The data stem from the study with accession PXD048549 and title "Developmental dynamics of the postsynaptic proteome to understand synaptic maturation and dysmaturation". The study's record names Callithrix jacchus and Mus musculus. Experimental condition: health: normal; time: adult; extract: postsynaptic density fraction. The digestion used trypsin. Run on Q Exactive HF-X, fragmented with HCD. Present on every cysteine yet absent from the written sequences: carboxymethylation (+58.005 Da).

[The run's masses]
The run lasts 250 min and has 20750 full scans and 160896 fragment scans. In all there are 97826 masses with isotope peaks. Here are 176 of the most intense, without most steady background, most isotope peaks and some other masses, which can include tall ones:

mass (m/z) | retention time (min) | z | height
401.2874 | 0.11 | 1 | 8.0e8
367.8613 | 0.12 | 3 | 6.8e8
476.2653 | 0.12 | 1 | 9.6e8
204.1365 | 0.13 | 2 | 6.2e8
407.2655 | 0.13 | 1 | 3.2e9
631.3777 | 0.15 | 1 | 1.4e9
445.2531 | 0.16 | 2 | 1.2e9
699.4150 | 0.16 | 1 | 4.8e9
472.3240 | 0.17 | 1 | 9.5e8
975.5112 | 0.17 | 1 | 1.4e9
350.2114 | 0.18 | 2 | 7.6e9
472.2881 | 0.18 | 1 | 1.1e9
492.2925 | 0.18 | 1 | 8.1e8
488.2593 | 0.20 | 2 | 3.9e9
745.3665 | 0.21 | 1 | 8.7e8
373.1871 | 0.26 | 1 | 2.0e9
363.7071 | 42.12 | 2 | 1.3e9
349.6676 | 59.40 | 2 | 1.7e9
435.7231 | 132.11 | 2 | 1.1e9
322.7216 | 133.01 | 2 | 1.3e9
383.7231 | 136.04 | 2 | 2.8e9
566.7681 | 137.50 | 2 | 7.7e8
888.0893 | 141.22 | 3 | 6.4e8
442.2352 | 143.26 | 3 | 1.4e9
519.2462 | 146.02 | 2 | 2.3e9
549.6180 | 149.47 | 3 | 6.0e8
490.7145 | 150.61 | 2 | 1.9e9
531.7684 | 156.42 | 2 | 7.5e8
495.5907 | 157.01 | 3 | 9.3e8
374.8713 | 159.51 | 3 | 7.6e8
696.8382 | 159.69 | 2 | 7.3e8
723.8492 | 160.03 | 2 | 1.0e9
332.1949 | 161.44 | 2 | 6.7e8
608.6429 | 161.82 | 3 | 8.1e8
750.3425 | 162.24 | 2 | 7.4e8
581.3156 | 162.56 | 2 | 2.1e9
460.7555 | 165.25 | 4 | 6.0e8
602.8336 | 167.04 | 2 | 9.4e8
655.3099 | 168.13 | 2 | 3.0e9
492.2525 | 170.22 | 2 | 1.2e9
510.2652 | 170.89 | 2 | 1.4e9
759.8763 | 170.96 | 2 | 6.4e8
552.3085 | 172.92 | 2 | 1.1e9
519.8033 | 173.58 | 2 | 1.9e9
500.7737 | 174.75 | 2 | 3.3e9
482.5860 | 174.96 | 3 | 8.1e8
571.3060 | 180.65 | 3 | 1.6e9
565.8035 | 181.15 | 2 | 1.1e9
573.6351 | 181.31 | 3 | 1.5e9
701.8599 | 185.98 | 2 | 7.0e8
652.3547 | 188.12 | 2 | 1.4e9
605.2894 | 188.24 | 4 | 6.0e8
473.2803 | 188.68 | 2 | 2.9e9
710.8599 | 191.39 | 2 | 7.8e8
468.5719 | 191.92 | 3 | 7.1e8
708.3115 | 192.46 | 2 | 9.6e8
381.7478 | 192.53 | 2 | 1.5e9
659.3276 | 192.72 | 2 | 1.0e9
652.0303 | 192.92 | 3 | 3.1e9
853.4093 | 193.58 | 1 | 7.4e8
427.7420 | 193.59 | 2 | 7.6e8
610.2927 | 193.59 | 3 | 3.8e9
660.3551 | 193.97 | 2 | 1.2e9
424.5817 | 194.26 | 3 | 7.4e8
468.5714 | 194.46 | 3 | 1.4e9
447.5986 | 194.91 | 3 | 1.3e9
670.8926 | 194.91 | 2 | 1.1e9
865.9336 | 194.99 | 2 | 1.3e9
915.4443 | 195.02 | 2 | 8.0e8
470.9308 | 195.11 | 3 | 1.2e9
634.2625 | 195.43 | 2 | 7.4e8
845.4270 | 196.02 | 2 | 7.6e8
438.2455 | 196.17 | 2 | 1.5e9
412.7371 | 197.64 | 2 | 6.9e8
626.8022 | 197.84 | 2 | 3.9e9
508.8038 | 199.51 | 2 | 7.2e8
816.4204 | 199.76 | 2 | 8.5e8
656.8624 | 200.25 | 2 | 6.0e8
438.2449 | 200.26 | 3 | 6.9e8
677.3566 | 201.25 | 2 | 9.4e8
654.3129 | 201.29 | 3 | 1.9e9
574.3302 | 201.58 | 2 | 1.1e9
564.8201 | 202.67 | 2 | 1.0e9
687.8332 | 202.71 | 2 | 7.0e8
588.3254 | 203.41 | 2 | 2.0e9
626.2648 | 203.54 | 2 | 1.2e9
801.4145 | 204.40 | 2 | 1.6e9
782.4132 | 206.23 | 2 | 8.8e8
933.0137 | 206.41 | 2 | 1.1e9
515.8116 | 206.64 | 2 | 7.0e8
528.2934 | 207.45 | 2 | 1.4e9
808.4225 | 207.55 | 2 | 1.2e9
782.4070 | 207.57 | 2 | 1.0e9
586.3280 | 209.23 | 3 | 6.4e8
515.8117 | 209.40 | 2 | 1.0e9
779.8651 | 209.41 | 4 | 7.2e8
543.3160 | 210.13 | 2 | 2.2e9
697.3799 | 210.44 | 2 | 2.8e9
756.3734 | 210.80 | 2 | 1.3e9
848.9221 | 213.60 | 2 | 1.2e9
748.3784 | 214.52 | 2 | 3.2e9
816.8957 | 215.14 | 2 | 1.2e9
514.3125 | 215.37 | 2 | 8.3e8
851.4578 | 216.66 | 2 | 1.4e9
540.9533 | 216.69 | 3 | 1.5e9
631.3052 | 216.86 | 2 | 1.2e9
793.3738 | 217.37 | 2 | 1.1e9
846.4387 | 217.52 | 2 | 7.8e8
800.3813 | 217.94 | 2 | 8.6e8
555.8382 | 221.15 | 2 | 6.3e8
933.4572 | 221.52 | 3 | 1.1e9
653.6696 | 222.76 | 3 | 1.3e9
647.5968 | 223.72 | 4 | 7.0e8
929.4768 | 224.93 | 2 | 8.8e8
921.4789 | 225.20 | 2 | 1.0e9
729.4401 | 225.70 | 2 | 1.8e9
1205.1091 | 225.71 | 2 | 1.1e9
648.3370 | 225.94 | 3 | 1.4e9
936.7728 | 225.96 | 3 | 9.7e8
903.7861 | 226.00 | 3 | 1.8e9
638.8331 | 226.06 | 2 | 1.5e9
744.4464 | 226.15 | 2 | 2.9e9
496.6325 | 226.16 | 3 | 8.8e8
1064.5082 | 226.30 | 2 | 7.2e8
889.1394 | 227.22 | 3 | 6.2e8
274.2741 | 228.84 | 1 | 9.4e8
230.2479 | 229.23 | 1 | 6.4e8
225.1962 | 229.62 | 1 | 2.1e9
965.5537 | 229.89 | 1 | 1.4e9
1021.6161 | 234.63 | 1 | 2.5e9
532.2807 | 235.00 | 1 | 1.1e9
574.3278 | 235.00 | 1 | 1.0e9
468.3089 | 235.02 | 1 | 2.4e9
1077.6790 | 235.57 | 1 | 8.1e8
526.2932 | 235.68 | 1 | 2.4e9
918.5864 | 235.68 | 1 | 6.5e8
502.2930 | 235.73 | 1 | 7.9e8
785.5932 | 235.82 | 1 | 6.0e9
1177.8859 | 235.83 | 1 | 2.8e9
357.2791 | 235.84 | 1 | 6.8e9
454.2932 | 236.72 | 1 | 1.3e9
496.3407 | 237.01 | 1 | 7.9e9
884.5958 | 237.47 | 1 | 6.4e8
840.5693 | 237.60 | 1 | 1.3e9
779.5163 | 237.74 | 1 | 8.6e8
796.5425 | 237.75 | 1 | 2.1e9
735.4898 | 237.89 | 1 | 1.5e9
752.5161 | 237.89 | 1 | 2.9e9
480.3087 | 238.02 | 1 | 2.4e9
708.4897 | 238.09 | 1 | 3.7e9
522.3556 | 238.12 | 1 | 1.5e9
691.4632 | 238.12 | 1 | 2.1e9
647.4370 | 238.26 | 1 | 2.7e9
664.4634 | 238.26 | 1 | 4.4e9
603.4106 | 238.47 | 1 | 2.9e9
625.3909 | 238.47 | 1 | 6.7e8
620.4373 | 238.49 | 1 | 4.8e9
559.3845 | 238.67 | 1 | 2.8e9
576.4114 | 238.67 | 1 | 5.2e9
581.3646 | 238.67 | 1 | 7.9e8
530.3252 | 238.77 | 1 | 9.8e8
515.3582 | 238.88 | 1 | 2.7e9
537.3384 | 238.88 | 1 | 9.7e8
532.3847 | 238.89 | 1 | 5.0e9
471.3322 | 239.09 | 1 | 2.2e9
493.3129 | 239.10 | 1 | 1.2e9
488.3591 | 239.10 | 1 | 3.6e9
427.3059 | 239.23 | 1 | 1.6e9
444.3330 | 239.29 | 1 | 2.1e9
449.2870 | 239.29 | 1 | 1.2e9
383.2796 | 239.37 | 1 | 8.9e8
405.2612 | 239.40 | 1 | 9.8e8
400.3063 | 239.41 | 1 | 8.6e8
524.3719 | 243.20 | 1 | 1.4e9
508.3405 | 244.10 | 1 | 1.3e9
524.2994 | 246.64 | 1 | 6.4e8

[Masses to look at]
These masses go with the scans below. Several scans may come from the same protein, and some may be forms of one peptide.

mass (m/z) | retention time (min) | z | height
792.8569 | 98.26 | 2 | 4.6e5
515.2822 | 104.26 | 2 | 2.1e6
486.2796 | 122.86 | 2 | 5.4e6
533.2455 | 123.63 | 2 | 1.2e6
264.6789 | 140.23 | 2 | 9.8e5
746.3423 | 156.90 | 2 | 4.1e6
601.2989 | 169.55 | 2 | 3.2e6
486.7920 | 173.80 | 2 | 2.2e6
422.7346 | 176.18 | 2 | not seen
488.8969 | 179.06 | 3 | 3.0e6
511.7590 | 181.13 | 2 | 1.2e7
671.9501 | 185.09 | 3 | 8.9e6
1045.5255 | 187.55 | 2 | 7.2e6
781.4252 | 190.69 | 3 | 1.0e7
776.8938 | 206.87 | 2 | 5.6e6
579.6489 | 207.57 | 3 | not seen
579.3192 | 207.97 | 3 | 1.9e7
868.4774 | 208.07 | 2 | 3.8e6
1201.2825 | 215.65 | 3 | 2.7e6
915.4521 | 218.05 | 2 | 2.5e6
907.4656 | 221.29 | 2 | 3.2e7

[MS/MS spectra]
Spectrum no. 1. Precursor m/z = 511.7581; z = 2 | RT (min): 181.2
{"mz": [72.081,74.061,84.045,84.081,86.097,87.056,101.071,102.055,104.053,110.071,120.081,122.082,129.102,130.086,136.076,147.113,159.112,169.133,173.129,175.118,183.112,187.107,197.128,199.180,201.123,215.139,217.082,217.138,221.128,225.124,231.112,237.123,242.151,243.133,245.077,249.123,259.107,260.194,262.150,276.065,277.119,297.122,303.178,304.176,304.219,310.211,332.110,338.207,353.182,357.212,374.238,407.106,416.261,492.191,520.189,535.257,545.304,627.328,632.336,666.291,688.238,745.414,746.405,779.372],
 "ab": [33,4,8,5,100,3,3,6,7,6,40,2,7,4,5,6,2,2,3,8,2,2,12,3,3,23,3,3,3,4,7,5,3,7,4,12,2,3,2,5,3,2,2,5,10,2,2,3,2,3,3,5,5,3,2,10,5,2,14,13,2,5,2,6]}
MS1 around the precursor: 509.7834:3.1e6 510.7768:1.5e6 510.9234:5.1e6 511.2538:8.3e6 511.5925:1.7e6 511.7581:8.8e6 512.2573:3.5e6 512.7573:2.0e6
Identified fragments:
  86.097 Imm-L/I
  215.139 a(2)+
  666.291 y(5)+
  535.257 y(4)+
  84.045 Imm-E-H2O
  243.133 b(2)+
  104.053 Imm-M
  129.102 y(1)-H2O+
  147.113 y(1)+
  779.372 y(6)+
  102.055 a(1)+
  84.081 Imm-K-NH3
  407.106 internal-MCN
  276.065 internal-CN
  225.124 b(2)-H2O+
  130.086 y(1)-NH3+
  357.212 y(3)-NH3+
  374.238 y(3)+
  338.207 b(3)-H2O+
  260.194 y(2)+
  87.056 Imm-N
  520.189 internal-IMCN
Suggested sequence: ELIMCNIK as its M+1 isotope
Match probability: 99%

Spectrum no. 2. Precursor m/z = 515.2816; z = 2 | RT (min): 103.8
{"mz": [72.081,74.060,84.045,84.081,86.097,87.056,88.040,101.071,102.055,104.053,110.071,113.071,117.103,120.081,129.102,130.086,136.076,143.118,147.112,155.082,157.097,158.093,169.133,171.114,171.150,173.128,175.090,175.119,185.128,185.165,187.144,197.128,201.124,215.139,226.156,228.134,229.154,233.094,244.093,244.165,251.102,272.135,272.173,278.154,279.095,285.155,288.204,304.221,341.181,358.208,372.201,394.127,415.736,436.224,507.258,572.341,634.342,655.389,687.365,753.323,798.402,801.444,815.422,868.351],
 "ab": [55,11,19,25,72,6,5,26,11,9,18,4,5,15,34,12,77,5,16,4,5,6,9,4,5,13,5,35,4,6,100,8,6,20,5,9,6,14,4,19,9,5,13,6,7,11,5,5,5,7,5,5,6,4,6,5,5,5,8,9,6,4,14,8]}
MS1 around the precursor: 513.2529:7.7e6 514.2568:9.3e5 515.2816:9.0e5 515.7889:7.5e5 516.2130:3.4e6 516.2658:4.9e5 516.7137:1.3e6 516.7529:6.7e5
Identified fragments:
  187.144 a(2)+
  86.097 Imm-L/I
  129.102 y(1)-H2O+
  101.071 Imm-Q
  84.081 Imm-K-NH3
  215.139 b(2)+
  84.045 Imm-Q-NH3
  244.165 y(2)+
  147.112 y(1)+
  815.422 y(7)+
  130.086 y(1)-NH3+
  74.060 a(1)+
  197.128 b(2)-H2O+
  687.365 y(6)+
  358.208 y(3)+
  798.402 y(7)-NH3+
  87.056 Imm-N
  572.341 y(5)+
  88.040 Imm-D
  341.181 y(3)-NH3+
  226.156 y(2)-H2O+
Suggested sequence: TIQDTLNPK
Match probability: 50%
Next best: TLQDTLNPK 50%
Looks chimeric with: YDDMASAMK [z=2] - y(2)+ 278.154, b(2)+ 279.095, y(4)+ 436.224, y(5)+ 507.258, y(7)+ 753.323, y(8)+ 868.351

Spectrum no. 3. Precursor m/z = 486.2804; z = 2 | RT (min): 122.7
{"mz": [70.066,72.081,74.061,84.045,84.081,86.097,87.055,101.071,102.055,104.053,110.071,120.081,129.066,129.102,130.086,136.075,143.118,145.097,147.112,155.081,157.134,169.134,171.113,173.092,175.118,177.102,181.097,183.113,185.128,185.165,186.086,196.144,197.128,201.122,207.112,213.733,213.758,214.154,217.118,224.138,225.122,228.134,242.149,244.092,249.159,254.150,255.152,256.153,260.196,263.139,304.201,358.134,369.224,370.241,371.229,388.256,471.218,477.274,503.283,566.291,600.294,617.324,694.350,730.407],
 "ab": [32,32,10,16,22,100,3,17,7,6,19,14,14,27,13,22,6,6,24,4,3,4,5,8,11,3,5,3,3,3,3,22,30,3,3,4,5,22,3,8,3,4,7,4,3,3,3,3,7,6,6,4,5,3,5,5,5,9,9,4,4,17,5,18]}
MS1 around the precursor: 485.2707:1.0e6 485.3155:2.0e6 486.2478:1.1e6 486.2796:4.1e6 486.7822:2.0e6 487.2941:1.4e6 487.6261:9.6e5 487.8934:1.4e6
Identified fragments:
  86.097 Imm-L/I
  129.102 y(1)-H2O+
  147.112 y(1)+
  214.154 a(2)+
  84.081 Imm-K-NH3
  730.407 y(6)+
  101.071 a(1)+
  617.324 y(5)+
  84.045 Imm-Q-NH3
  130.086 y(1)-NH3+
  503.283 y(4)+
  477.274 parent-H2O++
  224.138 b(2)-H2O+
  260.196 y(2)+
  242.149 b(2)+
  694.350 b(6)-H2O+
  388.256 y(3)+
  371.229 y(3)-NH3+
  471.218 internal-LNDQ
  244.092 internal-DQ
  358.134 internal-NDQ
  566.291 b(5)-H2O+
  228.134 internal-LN
  600.294 y(5)-NH3+
  87.055 Imm-N
  225.122 b(2)-NH3+
Suggested sequence: QILNDQLK
Match probability: 99%

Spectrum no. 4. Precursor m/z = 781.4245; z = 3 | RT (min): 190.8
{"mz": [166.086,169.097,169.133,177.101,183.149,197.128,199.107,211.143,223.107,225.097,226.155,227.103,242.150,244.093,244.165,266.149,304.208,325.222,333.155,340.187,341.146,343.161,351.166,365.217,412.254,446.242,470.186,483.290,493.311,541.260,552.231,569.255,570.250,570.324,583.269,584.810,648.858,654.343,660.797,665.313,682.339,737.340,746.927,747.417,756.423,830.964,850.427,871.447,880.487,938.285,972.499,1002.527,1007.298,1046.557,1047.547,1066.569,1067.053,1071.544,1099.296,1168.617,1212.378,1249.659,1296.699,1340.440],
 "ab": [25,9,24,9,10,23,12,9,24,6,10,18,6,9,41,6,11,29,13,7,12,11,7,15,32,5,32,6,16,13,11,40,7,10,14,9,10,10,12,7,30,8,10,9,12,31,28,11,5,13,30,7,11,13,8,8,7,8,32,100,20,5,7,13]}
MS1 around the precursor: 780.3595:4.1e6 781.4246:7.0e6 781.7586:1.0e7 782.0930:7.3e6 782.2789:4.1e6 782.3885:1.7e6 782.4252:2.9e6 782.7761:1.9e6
Identified fragments:
  1168.617 y(12)+
  244.165 y(2)+
  569.255 internal-PENEV
  470.186 internal-PENE
  412.254 y(4)+
  830.964 y(17)++
  972.499 y(10)+
  682.339 b(6)+
  325.222 internal-PVK
  850.427 b(8)+
  169.133 internal-VP-CO
  197.128 internal-VP
  227.103 internal-PE
  493.311 internal-PAPVK
  365.217 internal-VPAP
  583.269 b(5)+
  1046.557 b(10)+
  341.146 internal-PEN
  756.423 y(8)+
  199.107 internal-PE-CO
  343.161 internal-NEV
  871.447 y(9)+
  654.343 a(6)+
  746.927 y(15)++
  648.858 y(13)++
  183.149 a(2)+
  570.324 y(6)+
  226.155 y(2)-H2O+
  211.143 b(2)+
  584.810 y(12)++
  169.097 internal-PA
  244.093 internal-EN
  1066.569 y(21)++
  665.313 b(6)-NH3+
  1296.699 y(13)+
  340.187 b(3)+
  266.149 internal-PAP
  242.150 y(5)++
  483.290 y(5)+
  880.487 y(18)++
Suggested sequence: IPENEVPAPVKPVTDSVSAPAPK
Match probability: 99%

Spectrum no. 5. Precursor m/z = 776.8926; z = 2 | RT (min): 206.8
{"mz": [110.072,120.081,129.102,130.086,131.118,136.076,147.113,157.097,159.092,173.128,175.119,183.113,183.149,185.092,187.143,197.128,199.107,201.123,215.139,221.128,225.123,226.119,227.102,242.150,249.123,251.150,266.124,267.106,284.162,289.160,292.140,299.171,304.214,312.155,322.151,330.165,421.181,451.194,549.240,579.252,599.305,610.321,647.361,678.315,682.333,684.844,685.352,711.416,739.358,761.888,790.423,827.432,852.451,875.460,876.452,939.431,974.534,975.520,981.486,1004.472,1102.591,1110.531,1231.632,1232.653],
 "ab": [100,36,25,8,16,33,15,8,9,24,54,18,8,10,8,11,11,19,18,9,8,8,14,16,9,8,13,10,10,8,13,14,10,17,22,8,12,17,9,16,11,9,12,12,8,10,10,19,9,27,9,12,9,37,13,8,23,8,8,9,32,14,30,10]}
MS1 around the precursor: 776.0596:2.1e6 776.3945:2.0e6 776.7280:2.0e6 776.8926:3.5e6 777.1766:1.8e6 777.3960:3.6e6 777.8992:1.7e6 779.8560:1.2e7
Identified fragments:
  120.081 Imm-F
  129.102 y(1)-H2O+
  173.128 a(2)+
  201.123 b(2)+
  183.113 b(2)-H2O+
  312.155 b(3)-H2O+
  147.113 y(1)+
  1110.531 y(9)+
  739.358 y(6)+
  852.451 y(7)+
  610.321 y(5)+
  981.486 y(8)+
  330.165 b(3)+
  130.086 y(1)-NH3+
Suggested sequence: VTEIEELENTTFK
Match probability: 99%

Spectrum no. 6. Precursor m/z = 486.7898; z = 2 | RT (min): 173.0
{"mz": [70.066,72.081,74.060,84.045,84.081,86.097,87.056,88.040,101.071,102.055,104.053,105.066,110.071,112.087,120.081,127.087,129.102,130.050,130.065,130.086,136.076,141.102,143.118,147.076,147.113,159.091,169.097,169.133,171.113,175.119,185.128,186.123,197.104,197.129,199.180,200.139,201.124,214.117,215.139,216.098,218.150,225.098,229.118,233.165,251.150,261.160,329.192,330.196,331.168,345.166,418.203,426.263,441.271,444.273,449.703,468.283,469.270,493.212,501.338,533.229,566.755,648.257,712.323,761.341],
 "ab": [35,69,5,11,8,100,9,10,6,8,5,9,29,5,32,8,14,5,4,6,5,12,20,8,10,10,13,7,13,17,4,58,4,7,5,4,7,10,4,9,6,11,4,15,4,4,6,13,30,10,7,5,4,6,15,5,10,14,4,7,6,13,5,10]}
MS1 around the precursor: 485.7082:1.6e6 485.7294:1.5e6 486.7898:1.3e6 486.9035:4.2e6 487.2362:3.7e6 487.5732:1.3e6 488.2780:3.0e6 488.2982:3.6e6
Identified fragments:
  86.097 Imm-L/I
  72.081 Imm-V
  129.102 y(1)-H2O+
  84.045 Imm-Q-NH3
  88.040 Imm-D
  147.113 y(1)+
  216.098 b(2)+
  84.081 Imm-K-NH3
  201.124 y(2)-NH3+
  218.150 y(2)+
  101.071 Imm-Q
  130.086 y(1)-NH3+
  441.271 internal-LVDL
  200.139 y(2)-H2O+
Suggested sequence: SQLVDLVAK
Match probability: 55%

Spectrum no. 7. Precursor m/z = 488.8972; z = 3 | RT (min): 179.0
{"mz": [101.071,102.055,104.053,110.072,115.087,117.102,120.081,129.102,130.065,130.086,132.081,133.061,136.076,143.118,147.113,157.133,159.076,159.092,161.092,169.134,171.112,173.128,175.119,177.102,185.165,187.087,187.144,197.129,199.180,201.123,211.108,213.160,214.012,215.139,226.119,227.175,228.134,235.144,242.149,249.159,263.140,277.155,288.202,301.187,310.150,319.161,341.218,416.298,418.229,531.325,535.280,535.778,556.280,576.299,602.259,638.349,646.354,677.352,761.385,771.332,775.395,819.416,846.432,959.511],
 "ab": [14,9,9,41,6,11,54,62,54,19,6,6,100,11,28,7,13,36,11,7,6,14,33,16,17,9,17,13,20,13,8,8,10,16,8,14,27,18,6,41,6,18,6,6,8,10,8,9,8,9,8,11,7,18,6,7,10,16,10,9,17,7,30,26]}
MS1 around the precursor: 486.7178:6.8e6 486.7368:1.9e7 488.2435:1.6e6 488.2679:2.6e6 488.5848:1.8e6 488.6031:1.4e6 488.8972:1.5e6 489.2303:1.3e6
Identified fragments:
  129.102 y(1)-H2O+
  159.092 Imm-W
  147.113 y(1)+
  130.086 y(1)-NH3+
  576.299 y(6)+
  677.352 y(7)+
  319.161 y(3)+
  418.229 y(4)+
  226.119 b(2)-H2O+
  602.259 b(5)+
Suggested sequence: KDGDWWTGTVGDK
Match probability: 90%

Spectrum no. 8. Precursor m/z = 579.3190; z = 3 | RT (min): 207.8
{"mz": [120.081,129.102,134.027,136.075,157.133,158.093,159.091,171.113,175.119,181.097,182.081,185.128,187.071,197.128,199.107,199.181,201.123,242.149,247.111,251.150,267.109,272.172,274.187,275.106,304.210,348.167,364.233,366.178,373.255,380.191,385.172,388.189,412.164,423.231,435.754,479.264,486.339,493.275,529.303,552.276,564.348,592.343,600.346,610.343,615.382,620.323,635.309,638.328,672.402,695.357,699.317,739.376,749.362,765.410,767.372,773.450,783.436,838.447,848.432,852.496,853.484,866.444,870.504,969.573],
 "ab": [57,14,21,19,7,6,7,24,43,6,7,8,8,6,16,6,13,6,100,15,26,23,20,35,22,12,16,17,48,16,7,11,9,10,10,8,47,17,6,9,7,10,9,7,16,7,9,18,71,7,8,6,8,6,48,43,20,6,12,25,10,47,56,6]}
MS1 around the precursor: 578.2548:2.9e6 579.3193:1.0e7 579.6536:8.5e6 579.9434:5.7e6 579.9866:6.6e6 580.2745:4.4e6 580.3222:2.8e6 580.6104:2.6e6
Identified fragments:
  247.111 a(2)+
  672.402 y(6)+
  870.504 y(8)+
  767.372 b(6)+
  373.255 y(3)+
  486.339 y(4)+
  866.444 b(7)+
  773.450 y(7)+
  175.119 y(1)+
  275.106 b(2)+
  267.109 internal-HE
  852.496 y(8)-H2O+
  171.113 internal-PT-CO
  134.027 a(1)+
  274.187 y(2)+
  638.328 b(5)+
  493.275 internal-LLHE
  366.178 internal-HEV
  199.107 internal-PT
  380.191 internal-LHE
  615.382 y(5)+
  364.233 internal-LLH
  251.150 internal-LH
  348.167 internal-HEV-H2O
  848.432 b(7)-H2O+
  388.189 b(3)+
  435.754 y(8)++
  853.484 y(8)-NH3+
  552.276 b(10)-H2O++
  479.264 internal-LHEV
  187.071 internal-GE
  749.362 b(6)-H2O+
  385.172 internal-PTGE
  620.323 b(5)-H2O+
  181.097 internal-PT-H2O
  739.376 a(6)+
  969.573 y(9)+
  197.128 internal-VP
  838.447 a(7)+
  158.093 y(1)-NH3+
Suggested sequence: CLLLHEVPTGEIVVR
Match probability: 99%
Looks chimeric with: LCHLLGMNVM[Oxidation]EFTR [z=3] - b(3)+ 412.164, y(3)+ 423.231, b(6)+ 695.357, y(5)+ 699.317

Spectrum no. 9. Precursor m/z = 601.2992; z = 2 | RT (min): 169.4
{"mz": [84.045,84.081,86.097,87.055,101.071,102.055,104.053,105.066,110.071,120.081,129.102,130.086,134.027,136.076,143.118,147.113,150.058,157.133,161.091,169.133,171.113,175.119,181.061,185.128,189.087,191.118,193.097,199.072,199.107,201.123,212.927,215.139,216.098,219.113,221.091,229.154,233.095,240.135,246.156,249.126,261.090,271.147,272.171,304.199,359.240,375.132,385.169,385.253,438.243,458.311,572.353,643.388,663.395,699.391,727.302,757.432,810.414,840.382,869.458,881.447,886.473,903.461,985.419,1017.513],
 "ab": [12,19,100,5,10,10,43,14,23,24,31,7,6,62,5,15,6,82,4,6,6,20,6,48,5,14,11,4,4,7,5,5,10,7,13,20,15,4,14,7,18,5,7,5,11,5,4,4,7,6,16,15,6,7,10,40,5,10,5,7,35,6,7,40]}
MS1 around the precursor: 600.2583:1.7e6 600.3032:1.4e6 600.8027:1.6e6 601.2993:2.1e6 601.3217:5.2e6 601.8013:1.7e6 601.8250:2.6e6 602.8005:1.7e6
Identified fragments:
  86.097 Imm-L/I
  175.119 y(1)+
  84.045 Imm-E-H2O
  101.071 Imm-Q
  102.055 Imm-E
  272.171 y(2)+
  699.391 y(5)+
  189.087 b(2)+
  161.091 a(2)+
  385.253 y(3)+
Suggested sequence: TSGEQWQLPR
Match probability: 99%

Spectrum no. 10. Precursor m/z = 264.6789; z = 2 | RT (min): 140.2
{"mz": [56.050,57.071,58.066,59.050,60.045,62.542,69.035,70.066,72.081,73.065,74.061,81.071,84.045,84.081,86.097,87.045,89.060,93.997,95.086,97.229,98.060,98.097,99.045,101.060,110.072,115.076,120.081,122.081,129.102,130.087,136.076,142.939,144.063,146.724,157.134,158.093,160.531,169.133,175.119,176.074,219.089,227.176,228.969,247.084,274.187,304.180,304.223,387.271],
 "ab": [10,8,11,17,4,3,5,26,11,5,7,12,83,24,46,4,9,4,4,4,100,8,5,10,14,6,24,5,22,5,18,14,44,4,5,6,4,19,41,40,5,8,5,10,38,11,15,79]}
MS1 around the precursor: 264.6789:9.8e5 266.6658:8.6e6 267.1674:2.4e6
Identified fragments: none
Suggested sequence: not identified

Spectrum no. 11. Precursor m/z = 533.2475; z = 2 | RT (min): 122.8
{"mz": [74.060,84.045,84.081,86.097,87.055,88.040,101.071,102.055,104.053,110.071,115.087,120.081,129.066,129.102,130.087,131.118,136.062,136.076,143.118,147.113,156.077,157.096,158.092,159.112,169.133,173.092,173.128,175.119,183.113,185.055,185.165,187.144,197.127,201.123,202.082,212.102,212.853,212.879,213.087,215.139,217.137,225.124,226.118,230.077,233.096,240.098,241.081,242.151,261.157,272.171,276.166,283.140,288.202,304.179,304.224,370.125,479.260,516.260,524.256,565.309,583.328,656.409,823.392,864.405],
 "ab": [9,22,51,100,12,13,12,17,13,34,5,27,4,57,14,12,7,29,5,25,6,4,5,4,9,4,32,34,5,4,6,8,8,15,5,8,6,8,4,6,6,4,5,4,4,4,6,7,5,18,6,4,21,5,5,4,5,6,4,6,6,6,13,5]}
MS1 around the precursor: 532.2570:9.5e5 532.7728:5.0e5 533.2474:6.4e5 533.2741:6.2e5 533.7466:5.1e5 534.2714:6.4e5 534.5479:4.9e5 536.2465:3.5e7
Identified fragments:
  86.097 Imm-L/I
  129.102 y(1)-H2O+
  84.081 Imm-K-NH3
  120.081 Imm-F
  147.113 y(1)+
  84.045 Imm-E-H2O
  102.055 Imm-E
  130.087 y(1)-NH3+
  88.040 Imm-D
  87.055 a(1)+
  202.082 a(2)+
  261.157 y(2)+
  479.260 y(4)+
  230.077 b(2)+
Suggested sequence: NDDELAFNK
Match probability: 60%

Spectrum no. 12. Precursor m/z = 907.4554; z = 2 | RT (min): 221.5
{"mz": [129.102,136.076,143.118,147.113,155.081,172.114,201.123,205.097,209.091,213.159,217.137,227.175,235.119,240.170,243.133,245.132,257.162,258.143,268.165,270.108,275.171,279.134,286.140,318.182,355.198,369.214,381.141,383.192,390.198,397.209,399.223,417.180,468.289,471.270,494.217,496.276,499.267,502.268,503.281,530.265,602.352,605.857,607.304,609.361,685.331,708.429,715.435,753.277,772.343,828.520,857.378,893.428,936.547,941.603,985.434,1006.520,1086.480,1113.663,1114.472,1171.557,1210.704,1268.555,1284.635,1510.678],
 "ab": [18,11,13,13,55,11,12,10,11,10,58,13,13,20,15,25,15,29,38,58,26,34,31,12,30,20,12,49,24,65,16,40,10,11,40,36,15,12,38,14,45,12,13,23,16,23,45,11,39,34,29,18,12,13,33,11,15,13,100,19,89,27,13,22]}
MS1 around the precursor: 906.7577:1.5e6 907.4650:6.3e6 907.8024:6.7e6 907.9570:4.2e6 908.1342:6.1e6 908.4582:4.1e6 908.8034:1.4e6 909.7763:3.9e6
Identified fragments:
  217.137 a(2)+
  417.180 b(4)+
  772.343 y(6)+
  279.134 y(2)+
  245.132 b(2)+
  1171.557 y(10)+
  530.265 b(5)+
  1284.635 y(11)+
  502.268 a(5)+
  136.076 Imm-Y
Suggested sequence: MIGDILSAQLPHMQPY
Match probability: 85%

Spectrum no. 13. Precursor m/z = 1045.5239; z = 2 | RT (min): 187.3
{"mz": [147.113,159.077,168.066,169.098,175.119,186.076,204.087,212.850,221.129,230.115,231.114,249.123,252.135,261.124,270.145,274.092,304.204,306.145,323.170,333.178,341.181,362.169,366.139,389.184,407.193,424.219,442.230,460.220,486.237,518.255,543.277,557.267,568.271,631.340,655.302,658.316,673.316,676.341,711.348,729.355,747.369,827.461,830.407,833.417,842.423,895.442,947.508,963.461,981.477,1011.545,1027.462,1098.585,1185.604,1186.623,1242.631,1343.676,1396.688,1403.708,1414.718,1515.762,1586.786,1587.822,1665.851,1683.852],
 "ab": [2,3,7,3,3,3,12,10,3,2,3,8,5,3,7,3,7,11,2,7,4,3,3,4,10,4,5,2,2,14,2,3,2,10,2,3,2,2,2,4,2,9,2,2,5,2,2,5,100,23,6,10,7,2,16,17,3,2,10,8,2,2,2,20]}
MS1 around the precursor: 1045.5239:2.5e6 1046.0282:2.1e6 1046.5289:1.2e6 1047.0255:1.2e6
Identified fragments:
  1011.545 y(10)+
  1683.852 y(18)+
  1343.676 y(14)+
  1242.631 y(13)+
  518.255 y(5)+
  306.145 b(3)+
  1414.718 y(15)+
  631.340 y(6)+
  407.193 b(4)+
  1098.585 y(11)+
  827.461 y(8)+
  249.123 internal-FT
  1515.762 y(16)+
  1185.604 y(12)+
  333.178 y(3)+
  270.145 internal-TPA
  252.135 internal-TPA-H2O
  442.230 internal-PATAT
  842.423 y(18)++
  729.355 b(8)-H2O+
  389.184 b(4)-H2O+
  341.181 internal-PATA
  169.098 internal-PA
  231.114 internal-FT-H2O
  557.267 b(6)-H2O+
  221.129 internal-FT-CO
  658.316 b(7)-H2O+
  159.077 b(2)+
  1396.688 y(15)-H2O+
  1586.786 y(17)+
  747.369 b(8)+
  147.113 y(1)+
  1665.851 y(18)-H2O+
  230.115 internal-ATG
  830.407 b(9)-H2O+
  833.417 y(18)-H2O++
  486.237 b(5)-H2O+
Suggested sequence: SAFTPATATGSSPSPVLGQGEK
Match probability: 99%

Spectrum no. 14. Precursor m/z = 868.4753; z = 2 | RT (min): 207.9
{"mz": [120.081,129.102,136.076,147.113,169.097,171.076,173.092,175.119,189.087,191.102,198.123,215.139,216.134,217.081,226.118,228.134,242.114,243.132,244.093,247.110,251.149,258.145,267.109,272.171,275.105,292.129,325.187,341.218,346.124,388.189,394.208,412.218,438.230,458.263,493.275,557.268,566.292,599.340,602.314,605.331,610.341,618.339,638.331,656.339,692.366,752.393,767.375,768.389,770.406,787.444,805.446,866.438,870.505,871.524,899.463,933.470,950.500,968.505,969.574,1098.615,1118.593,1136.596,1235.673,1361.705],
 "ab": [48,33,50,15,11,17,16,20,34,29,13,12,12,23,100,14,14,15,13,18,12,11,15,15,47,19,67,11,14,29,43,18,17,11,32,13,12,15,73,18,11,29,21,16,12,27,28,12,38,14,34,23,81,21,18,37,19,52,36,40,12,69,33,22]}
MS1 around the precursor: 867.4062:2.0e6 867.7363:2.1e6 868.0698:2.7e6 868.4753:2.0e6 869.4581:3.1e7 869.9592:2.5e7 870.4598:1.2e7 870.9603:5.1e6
The same neutral mass as scan 8, in a different charge state and at about the same time. Shared peaks include scan 8's b(2)+, b(3)+, b(5)+, b(6)+, b(7)+, y(1)+, y(8)+ and y(9)+.
Identified fragments:
  870.505 y(8)+
  275.105 b(2)+
  1098.615 y(10)+
  969.574 y(9)+
  1235.673 y(11)+
  493.275 internal-LLHE
  618.339 y(11)++
  388.189 b(3)+
  767.375 b(6)+
  866.438 b(7)+
  638.331 b(5)+
  175.119 y(1)+
  247.110 a(2)+
  610.341 a(5)+
Suggested sequence: CLLLHEVPTGEIVVR
Match probability: 99%

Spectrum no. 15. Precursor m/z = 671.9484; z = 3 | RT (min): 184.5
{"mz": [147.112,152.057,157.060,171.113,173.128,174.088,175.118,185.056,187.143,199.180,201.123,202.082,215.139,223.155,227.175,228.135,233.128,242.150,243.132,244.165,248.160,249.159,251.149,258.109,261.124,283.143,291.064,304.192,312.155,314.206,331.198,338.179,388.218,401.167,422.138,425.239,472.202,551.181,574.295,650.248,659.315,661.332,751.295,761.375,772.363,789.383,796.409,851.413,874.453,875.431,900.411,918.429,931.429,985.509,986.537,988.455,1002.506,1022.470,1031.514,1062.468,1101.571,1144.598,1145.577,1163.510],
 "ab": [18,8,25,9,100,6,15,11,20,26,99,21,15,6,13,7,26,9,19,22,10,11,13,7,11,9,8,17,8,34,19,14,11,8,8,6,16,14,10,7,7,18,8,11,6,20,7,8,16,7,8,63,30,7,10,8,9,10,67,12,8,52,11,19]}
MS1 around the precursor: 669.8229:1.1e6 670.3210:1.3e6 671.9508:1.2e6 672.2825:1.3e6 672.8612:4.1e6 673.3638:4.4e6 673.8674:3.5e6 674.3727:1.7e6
Identified fragments:
  931.429 y(8)+
  202.082 b(2)+
  1163.510 y(10)+
  147.112 y(1)+
  1062.468 y(9)+
  185.056 b(2)-NH3+
  248.160 y(2)+
  659.315 y(5)+
  174.088 a(2)+
Suggested sequence: SNPYCEVTMGSQCHITK
Match probability: 90%
Looks chimeric with: TVIIEQSWGSPK [z=2] - b(2)+ 201.123, y(2)+ 244.165, b(3)+ 314.206, y(3)+ 331.198, y(4)+ 388.218, y(5)+ 574.295, y(6)+ 661.332, y(7)+ 789.383, y(8)+ 918.429, y(9)+ 1031.514, y(10)+ 1144.598

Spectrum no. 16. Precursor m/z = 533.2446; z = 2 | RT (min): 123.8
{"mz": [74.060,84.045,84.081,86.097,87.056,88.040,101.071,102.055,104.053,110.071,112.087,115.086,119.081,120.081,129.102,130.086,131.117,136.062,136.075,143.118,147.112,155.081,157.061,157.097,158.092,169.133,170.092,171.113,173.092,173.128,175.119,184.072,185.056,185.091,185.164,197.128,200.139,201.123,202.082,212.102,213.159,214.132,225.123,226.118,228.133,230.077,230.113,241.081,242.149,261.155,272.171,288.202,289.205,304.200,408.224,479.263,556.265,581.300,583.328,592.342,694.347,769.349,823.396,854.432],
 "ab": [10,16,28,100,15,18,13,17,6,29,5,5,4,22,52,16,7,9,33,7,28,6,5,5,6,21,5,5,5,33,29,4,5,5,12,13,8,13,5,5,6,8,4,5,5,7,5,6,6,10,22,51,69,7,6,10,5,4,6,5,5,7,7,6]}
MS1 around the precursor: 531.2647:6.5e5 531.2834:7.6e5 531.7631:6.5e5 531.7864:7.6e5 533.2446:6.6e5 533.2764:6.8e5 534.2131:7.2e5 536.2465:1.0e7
Identified fragments:
  86.097 Imm-L/I
  129.102 y(1)-H2O+
  147.112 y(1)+
  84.081 Imm-K-NH3
  120.081 Imm-F
  88.040 Imm-D
  102.055 Imm-E
  84.045 Imm-E-H2O
  130.086 y(1)-NH3+
  87.056 a(1)+
  261.155 y(2)+
  479.263 y(4)+
  230.077 b(2)+
  408.224 y(3)+
  592.342 y(5)+
  202.082 a(2)+
Suggested sequence: NDDELAFNK
Match probability: 90%

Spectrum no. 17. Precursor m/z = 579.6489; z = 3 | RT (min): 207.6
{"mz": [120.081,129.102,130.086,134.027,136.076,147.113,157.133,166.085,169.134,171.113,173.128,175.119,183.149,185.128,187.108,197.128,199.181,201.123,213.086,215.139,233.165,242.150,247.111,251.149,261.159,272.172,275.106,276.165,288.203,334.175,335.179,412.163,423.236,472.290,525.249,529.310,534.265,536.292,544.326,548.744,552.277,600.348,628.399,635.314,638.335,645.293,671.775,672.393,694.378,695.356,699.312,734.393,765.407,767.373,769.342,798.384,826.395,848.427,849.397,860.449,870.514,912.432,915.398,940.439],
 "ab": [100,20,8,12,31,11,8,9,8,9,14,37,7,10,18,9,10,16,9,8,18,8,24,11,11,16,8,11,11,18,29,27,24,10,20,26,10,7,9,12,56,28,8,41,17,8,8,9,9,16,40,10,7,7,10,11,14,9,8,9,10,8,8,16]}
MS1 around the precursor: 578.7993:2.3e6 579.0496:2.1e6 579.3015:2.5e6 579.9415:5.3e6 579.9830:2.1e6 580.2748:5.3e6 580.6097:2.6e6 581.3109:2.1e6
Identified fragments:
  552.277 b(10)-H2O++
  175.119 y(1)+
  247.111 a(2)+
  638.335 b(5)+
  134.027 a(1)+
  870.514 y(8)+
  848.427 b(7)-H2O+
  672.393 y(6)+
  275.106 b(2)+
  767.373 b(6)+
Suggested sequence: CLLLHEVPTGEIVVR as its M+1 isotope
Match probability: 45%

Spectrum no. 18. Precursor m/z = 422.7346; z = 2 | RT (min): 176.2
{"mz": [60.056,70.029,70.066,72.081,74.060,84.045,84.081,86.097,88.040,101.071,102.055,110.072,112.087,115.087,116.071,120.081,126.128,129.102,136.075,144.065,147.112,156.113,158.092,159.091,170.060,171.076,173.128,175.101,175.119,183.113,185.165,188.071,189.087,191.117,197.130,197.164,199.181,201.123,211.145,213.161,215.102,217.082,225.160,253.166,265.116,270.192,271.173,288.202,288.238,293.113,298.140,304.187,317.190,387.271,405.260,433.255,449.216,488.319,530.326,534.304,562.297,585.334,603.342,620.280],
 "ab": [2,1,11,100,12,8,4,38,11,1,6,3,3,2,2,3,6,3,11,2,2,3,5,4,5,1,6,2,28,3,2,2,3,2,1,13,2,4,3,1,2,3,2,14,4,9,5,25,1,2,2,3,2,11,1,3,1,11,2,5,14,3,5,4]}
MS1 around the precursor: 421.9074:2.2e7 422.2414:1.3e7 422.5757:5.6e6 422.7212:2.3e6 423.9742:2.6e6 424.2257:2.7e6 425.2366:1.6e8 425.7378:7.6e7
Identified fragments: none
Suggested sequence: no peptide assigned
Some peaks fit a peptide that may have been co-isolated: LRYEVDTVLR [z=3] - y(1)+ 175.119, b(2)+ 270.192, y(2)+ 288.202, y(3)+ 387.271, b(3)+ 433.255, y(4)+ 488.319, b(4)+ 562.297, y(5)+ 603.342

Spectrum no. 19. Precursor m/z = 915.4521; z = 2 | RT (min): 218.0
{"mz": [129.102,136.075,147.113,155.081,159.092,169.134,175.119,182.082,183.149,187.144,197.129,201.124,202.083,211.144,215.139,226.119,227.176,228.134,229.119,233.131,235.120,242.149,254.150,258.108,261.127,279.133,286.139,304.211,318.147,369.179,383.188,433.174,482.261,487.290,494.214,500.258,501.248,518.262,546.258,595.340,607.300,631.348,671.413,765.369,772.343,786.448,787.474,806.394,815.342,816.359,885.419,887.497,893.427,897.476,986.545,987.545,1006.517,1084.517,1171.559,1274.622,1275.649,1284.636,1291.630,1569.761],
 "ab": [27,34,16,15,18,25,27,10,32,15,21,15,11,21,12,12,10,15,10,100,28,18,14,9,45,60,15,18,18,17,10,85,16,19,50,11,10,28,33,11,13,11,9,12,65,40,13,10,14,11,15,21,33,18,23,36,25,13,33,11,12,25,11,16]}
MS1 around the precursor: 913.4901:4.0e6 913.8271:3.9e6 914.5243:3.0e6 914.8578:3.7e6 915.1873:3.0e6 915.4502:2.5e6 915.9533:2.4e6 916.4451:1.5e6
Relative to scan 12, the neutral mass is about 15.99 Da heavier. Recurring here: scan 12's y(2)+, y(6)+, y(10)+ and y(11)+. Shifted by that mass: that scan's b(2)+ to 261.127, b(4)+ to 433.174, b(5)+ to 546.258.
Identified fragments:
  233.131 a(2)+
  433.174 b(4)+
  772.343 y(6)+
  279.133 y(2)+
  494.214 internal-PHMQ
  261.127 b(2)+
  136.075 Imm-Y
  1171.559 y(10)+
  546.258 b(5)+
  518.262 a(5)+
  1284.636 y(11)+
  197.129 b(2)-CH4SO+
  318.147 b(3)+
  369.179 b(4)-CH4SO+
  482.261 b(5)-CH4SO+
  1569.761 y(14)+
  286.139 internal-IGD
  885.419 y(7)+
  254.150 b(3)-CH4SO+
  1084.517 y(9)+
  1275.649 b(12)-NH3+
  595.340 b(6)-CH4SO+
  182.082 y(1)+
Suggested sequence: M[Oxidation]IGDILSAQLPHMQPY
Match probability: 99%

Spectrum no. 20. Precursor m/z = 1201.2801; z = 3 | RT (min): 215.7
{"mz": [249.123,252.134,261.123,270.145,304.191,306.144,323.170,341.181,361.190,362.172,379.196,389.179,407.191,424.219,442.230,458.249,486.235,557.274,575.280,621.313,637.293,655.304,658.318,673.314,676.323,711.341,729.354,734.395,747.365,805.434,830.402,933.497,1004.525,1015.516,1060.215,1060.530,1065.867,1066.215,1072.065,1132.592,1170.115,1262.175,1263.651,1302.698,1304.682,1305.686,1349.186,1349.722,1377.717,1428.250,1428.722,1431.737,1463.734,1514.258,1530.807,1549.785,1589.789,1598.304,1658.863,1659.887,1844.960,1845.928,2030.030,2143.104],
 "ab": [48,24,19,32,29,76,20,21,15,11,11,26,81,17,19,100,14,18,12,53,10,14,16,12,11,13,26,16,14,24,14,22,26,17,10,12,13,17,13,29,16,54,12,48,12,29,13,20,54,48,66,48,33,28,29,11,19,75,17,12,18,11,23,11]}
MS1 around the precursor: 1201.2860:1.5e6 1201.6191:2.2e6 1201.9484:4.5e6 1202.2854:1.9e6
Against scan 13, this peptide measures about 1511.79 Da heavier. Recurring here: scan 13's b(3)+, b(4)+ and b(8)+. Shifted by that mass, divided by the ion's charge: scan 13's y(3)+ to 1844.960 (y(16)+ here), y(5)+ to 2030.030 (y(18)+ here), y(6)+ to 2143.104 (y(19)+ here), y(18)++ to 1598.304 (y(31)++ here).
Identified fragments:
  458.249 y(3)+
  407.191 b(4)+
  306.144 b(3)+
  1598.304 y(31)++
  1262.175 y(23)++
  1377.717 y(26)++
  621.313 y(4)+
  1302.698 y(11)+
  1431.737 y(12)+
  249.123 internal-FT
  1428.250 y(27)++
  1463.734 y(28)++
  270.145 internal-TPA
  1305.686 y(24)++
  1132.592 y(9)+
  1530.807 y(13)+
  1514.258 y(29)++
  1004.525 y(8)+
  729.354 b(8)-H2O+
  389.179 b(4)-H2O+
  252.134 internal-TPA-H2O
  805.434 y(6)+
  2030.030 y(18)+
  933.497 y(7)+
  341.181 internal-PATA
  261.123 internal-YP
  1589.789 y(31)-NH3++
  442.230 internal-PATAT
  557.274 b(6)-H2O+
  1844.960 y(16)+
  1015.516 y(18)++
  658.318 b(7)-H2O+
  734.395 y(5)+
  1170.115 y(21)++
  747.365 b(8)+
  486.235 b(5)-H2O+
  830.402 b(9)-H2O+
  1072.065 y(19)++
  1349.186 y(25)++
  575.280 b(6)+
  2143.104 y(19)+
  379.196 a(4)+
  676.323 b(7)+
  1549.785 y(30)++
Suggested sequence: SAFTPATATGSSPSPVLGQGEKVEGLQAQALYPWR
Match probability: 99%

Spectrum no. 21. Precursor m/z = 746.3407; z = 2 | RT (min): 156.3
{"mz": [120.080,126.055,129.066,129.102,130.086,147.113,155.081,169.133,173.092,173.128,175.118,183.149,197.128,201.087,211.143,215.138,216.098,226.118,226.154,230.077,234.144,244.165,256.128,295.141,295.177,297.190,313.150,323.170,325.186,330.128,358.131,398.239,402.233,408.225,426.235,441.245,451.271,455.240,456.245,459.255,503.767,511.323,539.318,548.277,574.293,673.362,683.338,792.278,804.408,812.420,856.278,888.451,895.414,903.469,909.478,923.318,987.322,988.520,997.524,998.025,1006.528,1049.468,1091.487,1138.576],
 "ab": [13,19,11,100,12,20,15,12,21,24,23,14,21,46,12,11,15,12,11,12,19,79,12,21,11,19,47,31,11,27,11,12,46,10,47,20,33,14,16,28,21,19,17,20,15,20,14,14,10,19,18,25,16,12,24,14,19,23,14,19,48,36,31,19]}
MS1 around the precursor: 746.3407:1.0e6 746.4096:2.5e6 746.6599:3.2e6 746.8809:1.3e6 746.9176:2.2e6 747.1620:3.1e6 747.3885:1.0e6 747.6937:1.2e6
Identified fragments:
  201.087 b(2)+
  1049.468 y(9)+
  330.128 b(3)+
  888.451 y(8)+
  175.118 y(1)+
  173.092 a(2)+
  673.362 y(6)+
  574.293 y(5)+
Suggested sequence: AEELCSQVNEGVR
Match probability: 90%
Looks chimeric with: LPSQLPGPAKPPPQQPGSAKPPPQQPGSAK [z=4] - y(1)+ 147.113, b(2)+ 211.143, b(4)+ 426.235, y(5)+ 459.255, b(5)+ 539.318, y(8)+ 812.420, y(9)+ 909.478, y(10)+ 1006.528

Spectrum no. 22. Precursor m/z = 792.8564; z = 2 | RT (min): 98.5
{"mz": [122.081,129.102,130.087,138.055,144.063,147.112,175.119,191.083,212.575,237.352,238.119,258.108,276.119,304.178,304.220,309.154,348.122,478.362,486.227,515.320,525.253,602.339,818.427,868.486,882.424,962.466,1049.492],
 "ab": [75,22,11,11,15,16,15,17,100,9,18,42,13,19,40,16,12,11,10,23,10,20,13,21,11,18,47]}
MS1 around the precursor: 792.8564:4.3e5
Identified fragments:
  1049.492 y(11)+
  258.108 b(3)-H2O+
  515.320 y(5)+
  129.102 y(1)-H2O+
  602.339 y(6)+
  962.466 y(10)+
  147.112 y(1)+
  276.119 b(3)+
  818.427 y(8)+
  348.122 internal-SME
  130.087 y(1)-NH3+
  525.253 y(11)++
Suggested sequence: STSMESGSSESPASLK
Match probability: 90%

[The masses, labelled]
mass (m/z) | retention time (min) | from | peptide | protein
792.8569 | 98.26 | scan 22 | STSMESGSSESPASLK | ITSN1
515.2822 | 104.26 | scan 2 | TIQDTLNPK (I or L uncertain) | ITSN1 (or a close relative)
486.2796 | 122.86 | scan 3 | QILNDQLK | ITSN1
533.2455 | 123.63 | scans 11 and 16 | NDDELAFNK | ITSN1
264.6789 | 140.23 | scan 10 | unlabelled | -
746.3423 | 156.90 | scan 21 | AEELCSQVNEGVR | ITSN1 (or a close relative)
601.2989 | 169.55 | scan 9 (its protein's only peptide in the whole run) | TSGEQWQLPR | CABLES1 (rests on one peptide)
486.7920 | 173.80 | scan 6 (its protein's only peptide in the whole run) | SQLVDLVAK (uncertain) | FBXO6, if the peptide is right (rests on one peptide)
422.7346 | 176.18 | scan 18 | unlabelled | -
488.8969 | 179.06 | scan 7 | KDGDWWTGTVGDK | ITSN1
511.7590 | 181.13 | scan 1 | ELIMCNIK as its M+1 isotope | ITSN1
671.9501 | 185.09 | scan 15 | SNPYCEVTMGSQCHITK | ITSN1
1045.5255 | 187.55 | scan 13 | SAFTPATATGSSPSPVLGQGEK | ITSN1
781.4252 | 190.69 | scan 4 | IPENEVPAPVKPVTDSVSAPAPK | ITSN1
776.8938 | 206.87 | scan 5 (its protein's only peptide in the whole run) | VTEIEELENTTFK | PDE1A (rests on one peptide)
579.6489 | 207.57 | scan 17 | CLLLHEVPTGEIVVR as its M+1 isotope (only a guess) | ITSN1, if the peptide is right
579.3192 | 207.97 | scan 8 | CLLLHEVPTGEIVVR | ITSN1
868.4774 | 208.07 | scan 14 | CLLLHEVPTGEIVVR | ITSN1
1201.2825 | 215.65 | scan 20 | SAFTPATATGSSPSPVLGQGEKVEGLQAQALYPWR | ITSN1
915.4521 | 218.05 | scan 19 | M[Oxidation]IGDILSAQLPHMQPY | ITSN1
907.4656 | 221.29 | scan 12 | MIGDILSAQLPHMQPY | ITSN1

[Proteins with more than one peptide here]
- Scans 1, 2, 3, 4, 7, 8, 12, 13, 14, 15, 16, 19, 20, 21 and 22: 13 peptides of Intersectin-1 (ITSN1, F7HDH2). These scans cover residues 546-553, 804-826, 891-925, 976-991, 1034-1046, 1170-1178, 1287-1294, 1314-1329, 1413-1425, 1617-1642 and 1698-1712 of its 1742 residues. 2 of the peptides could also come from a close relative. Scans 11 and 17 may belong here too.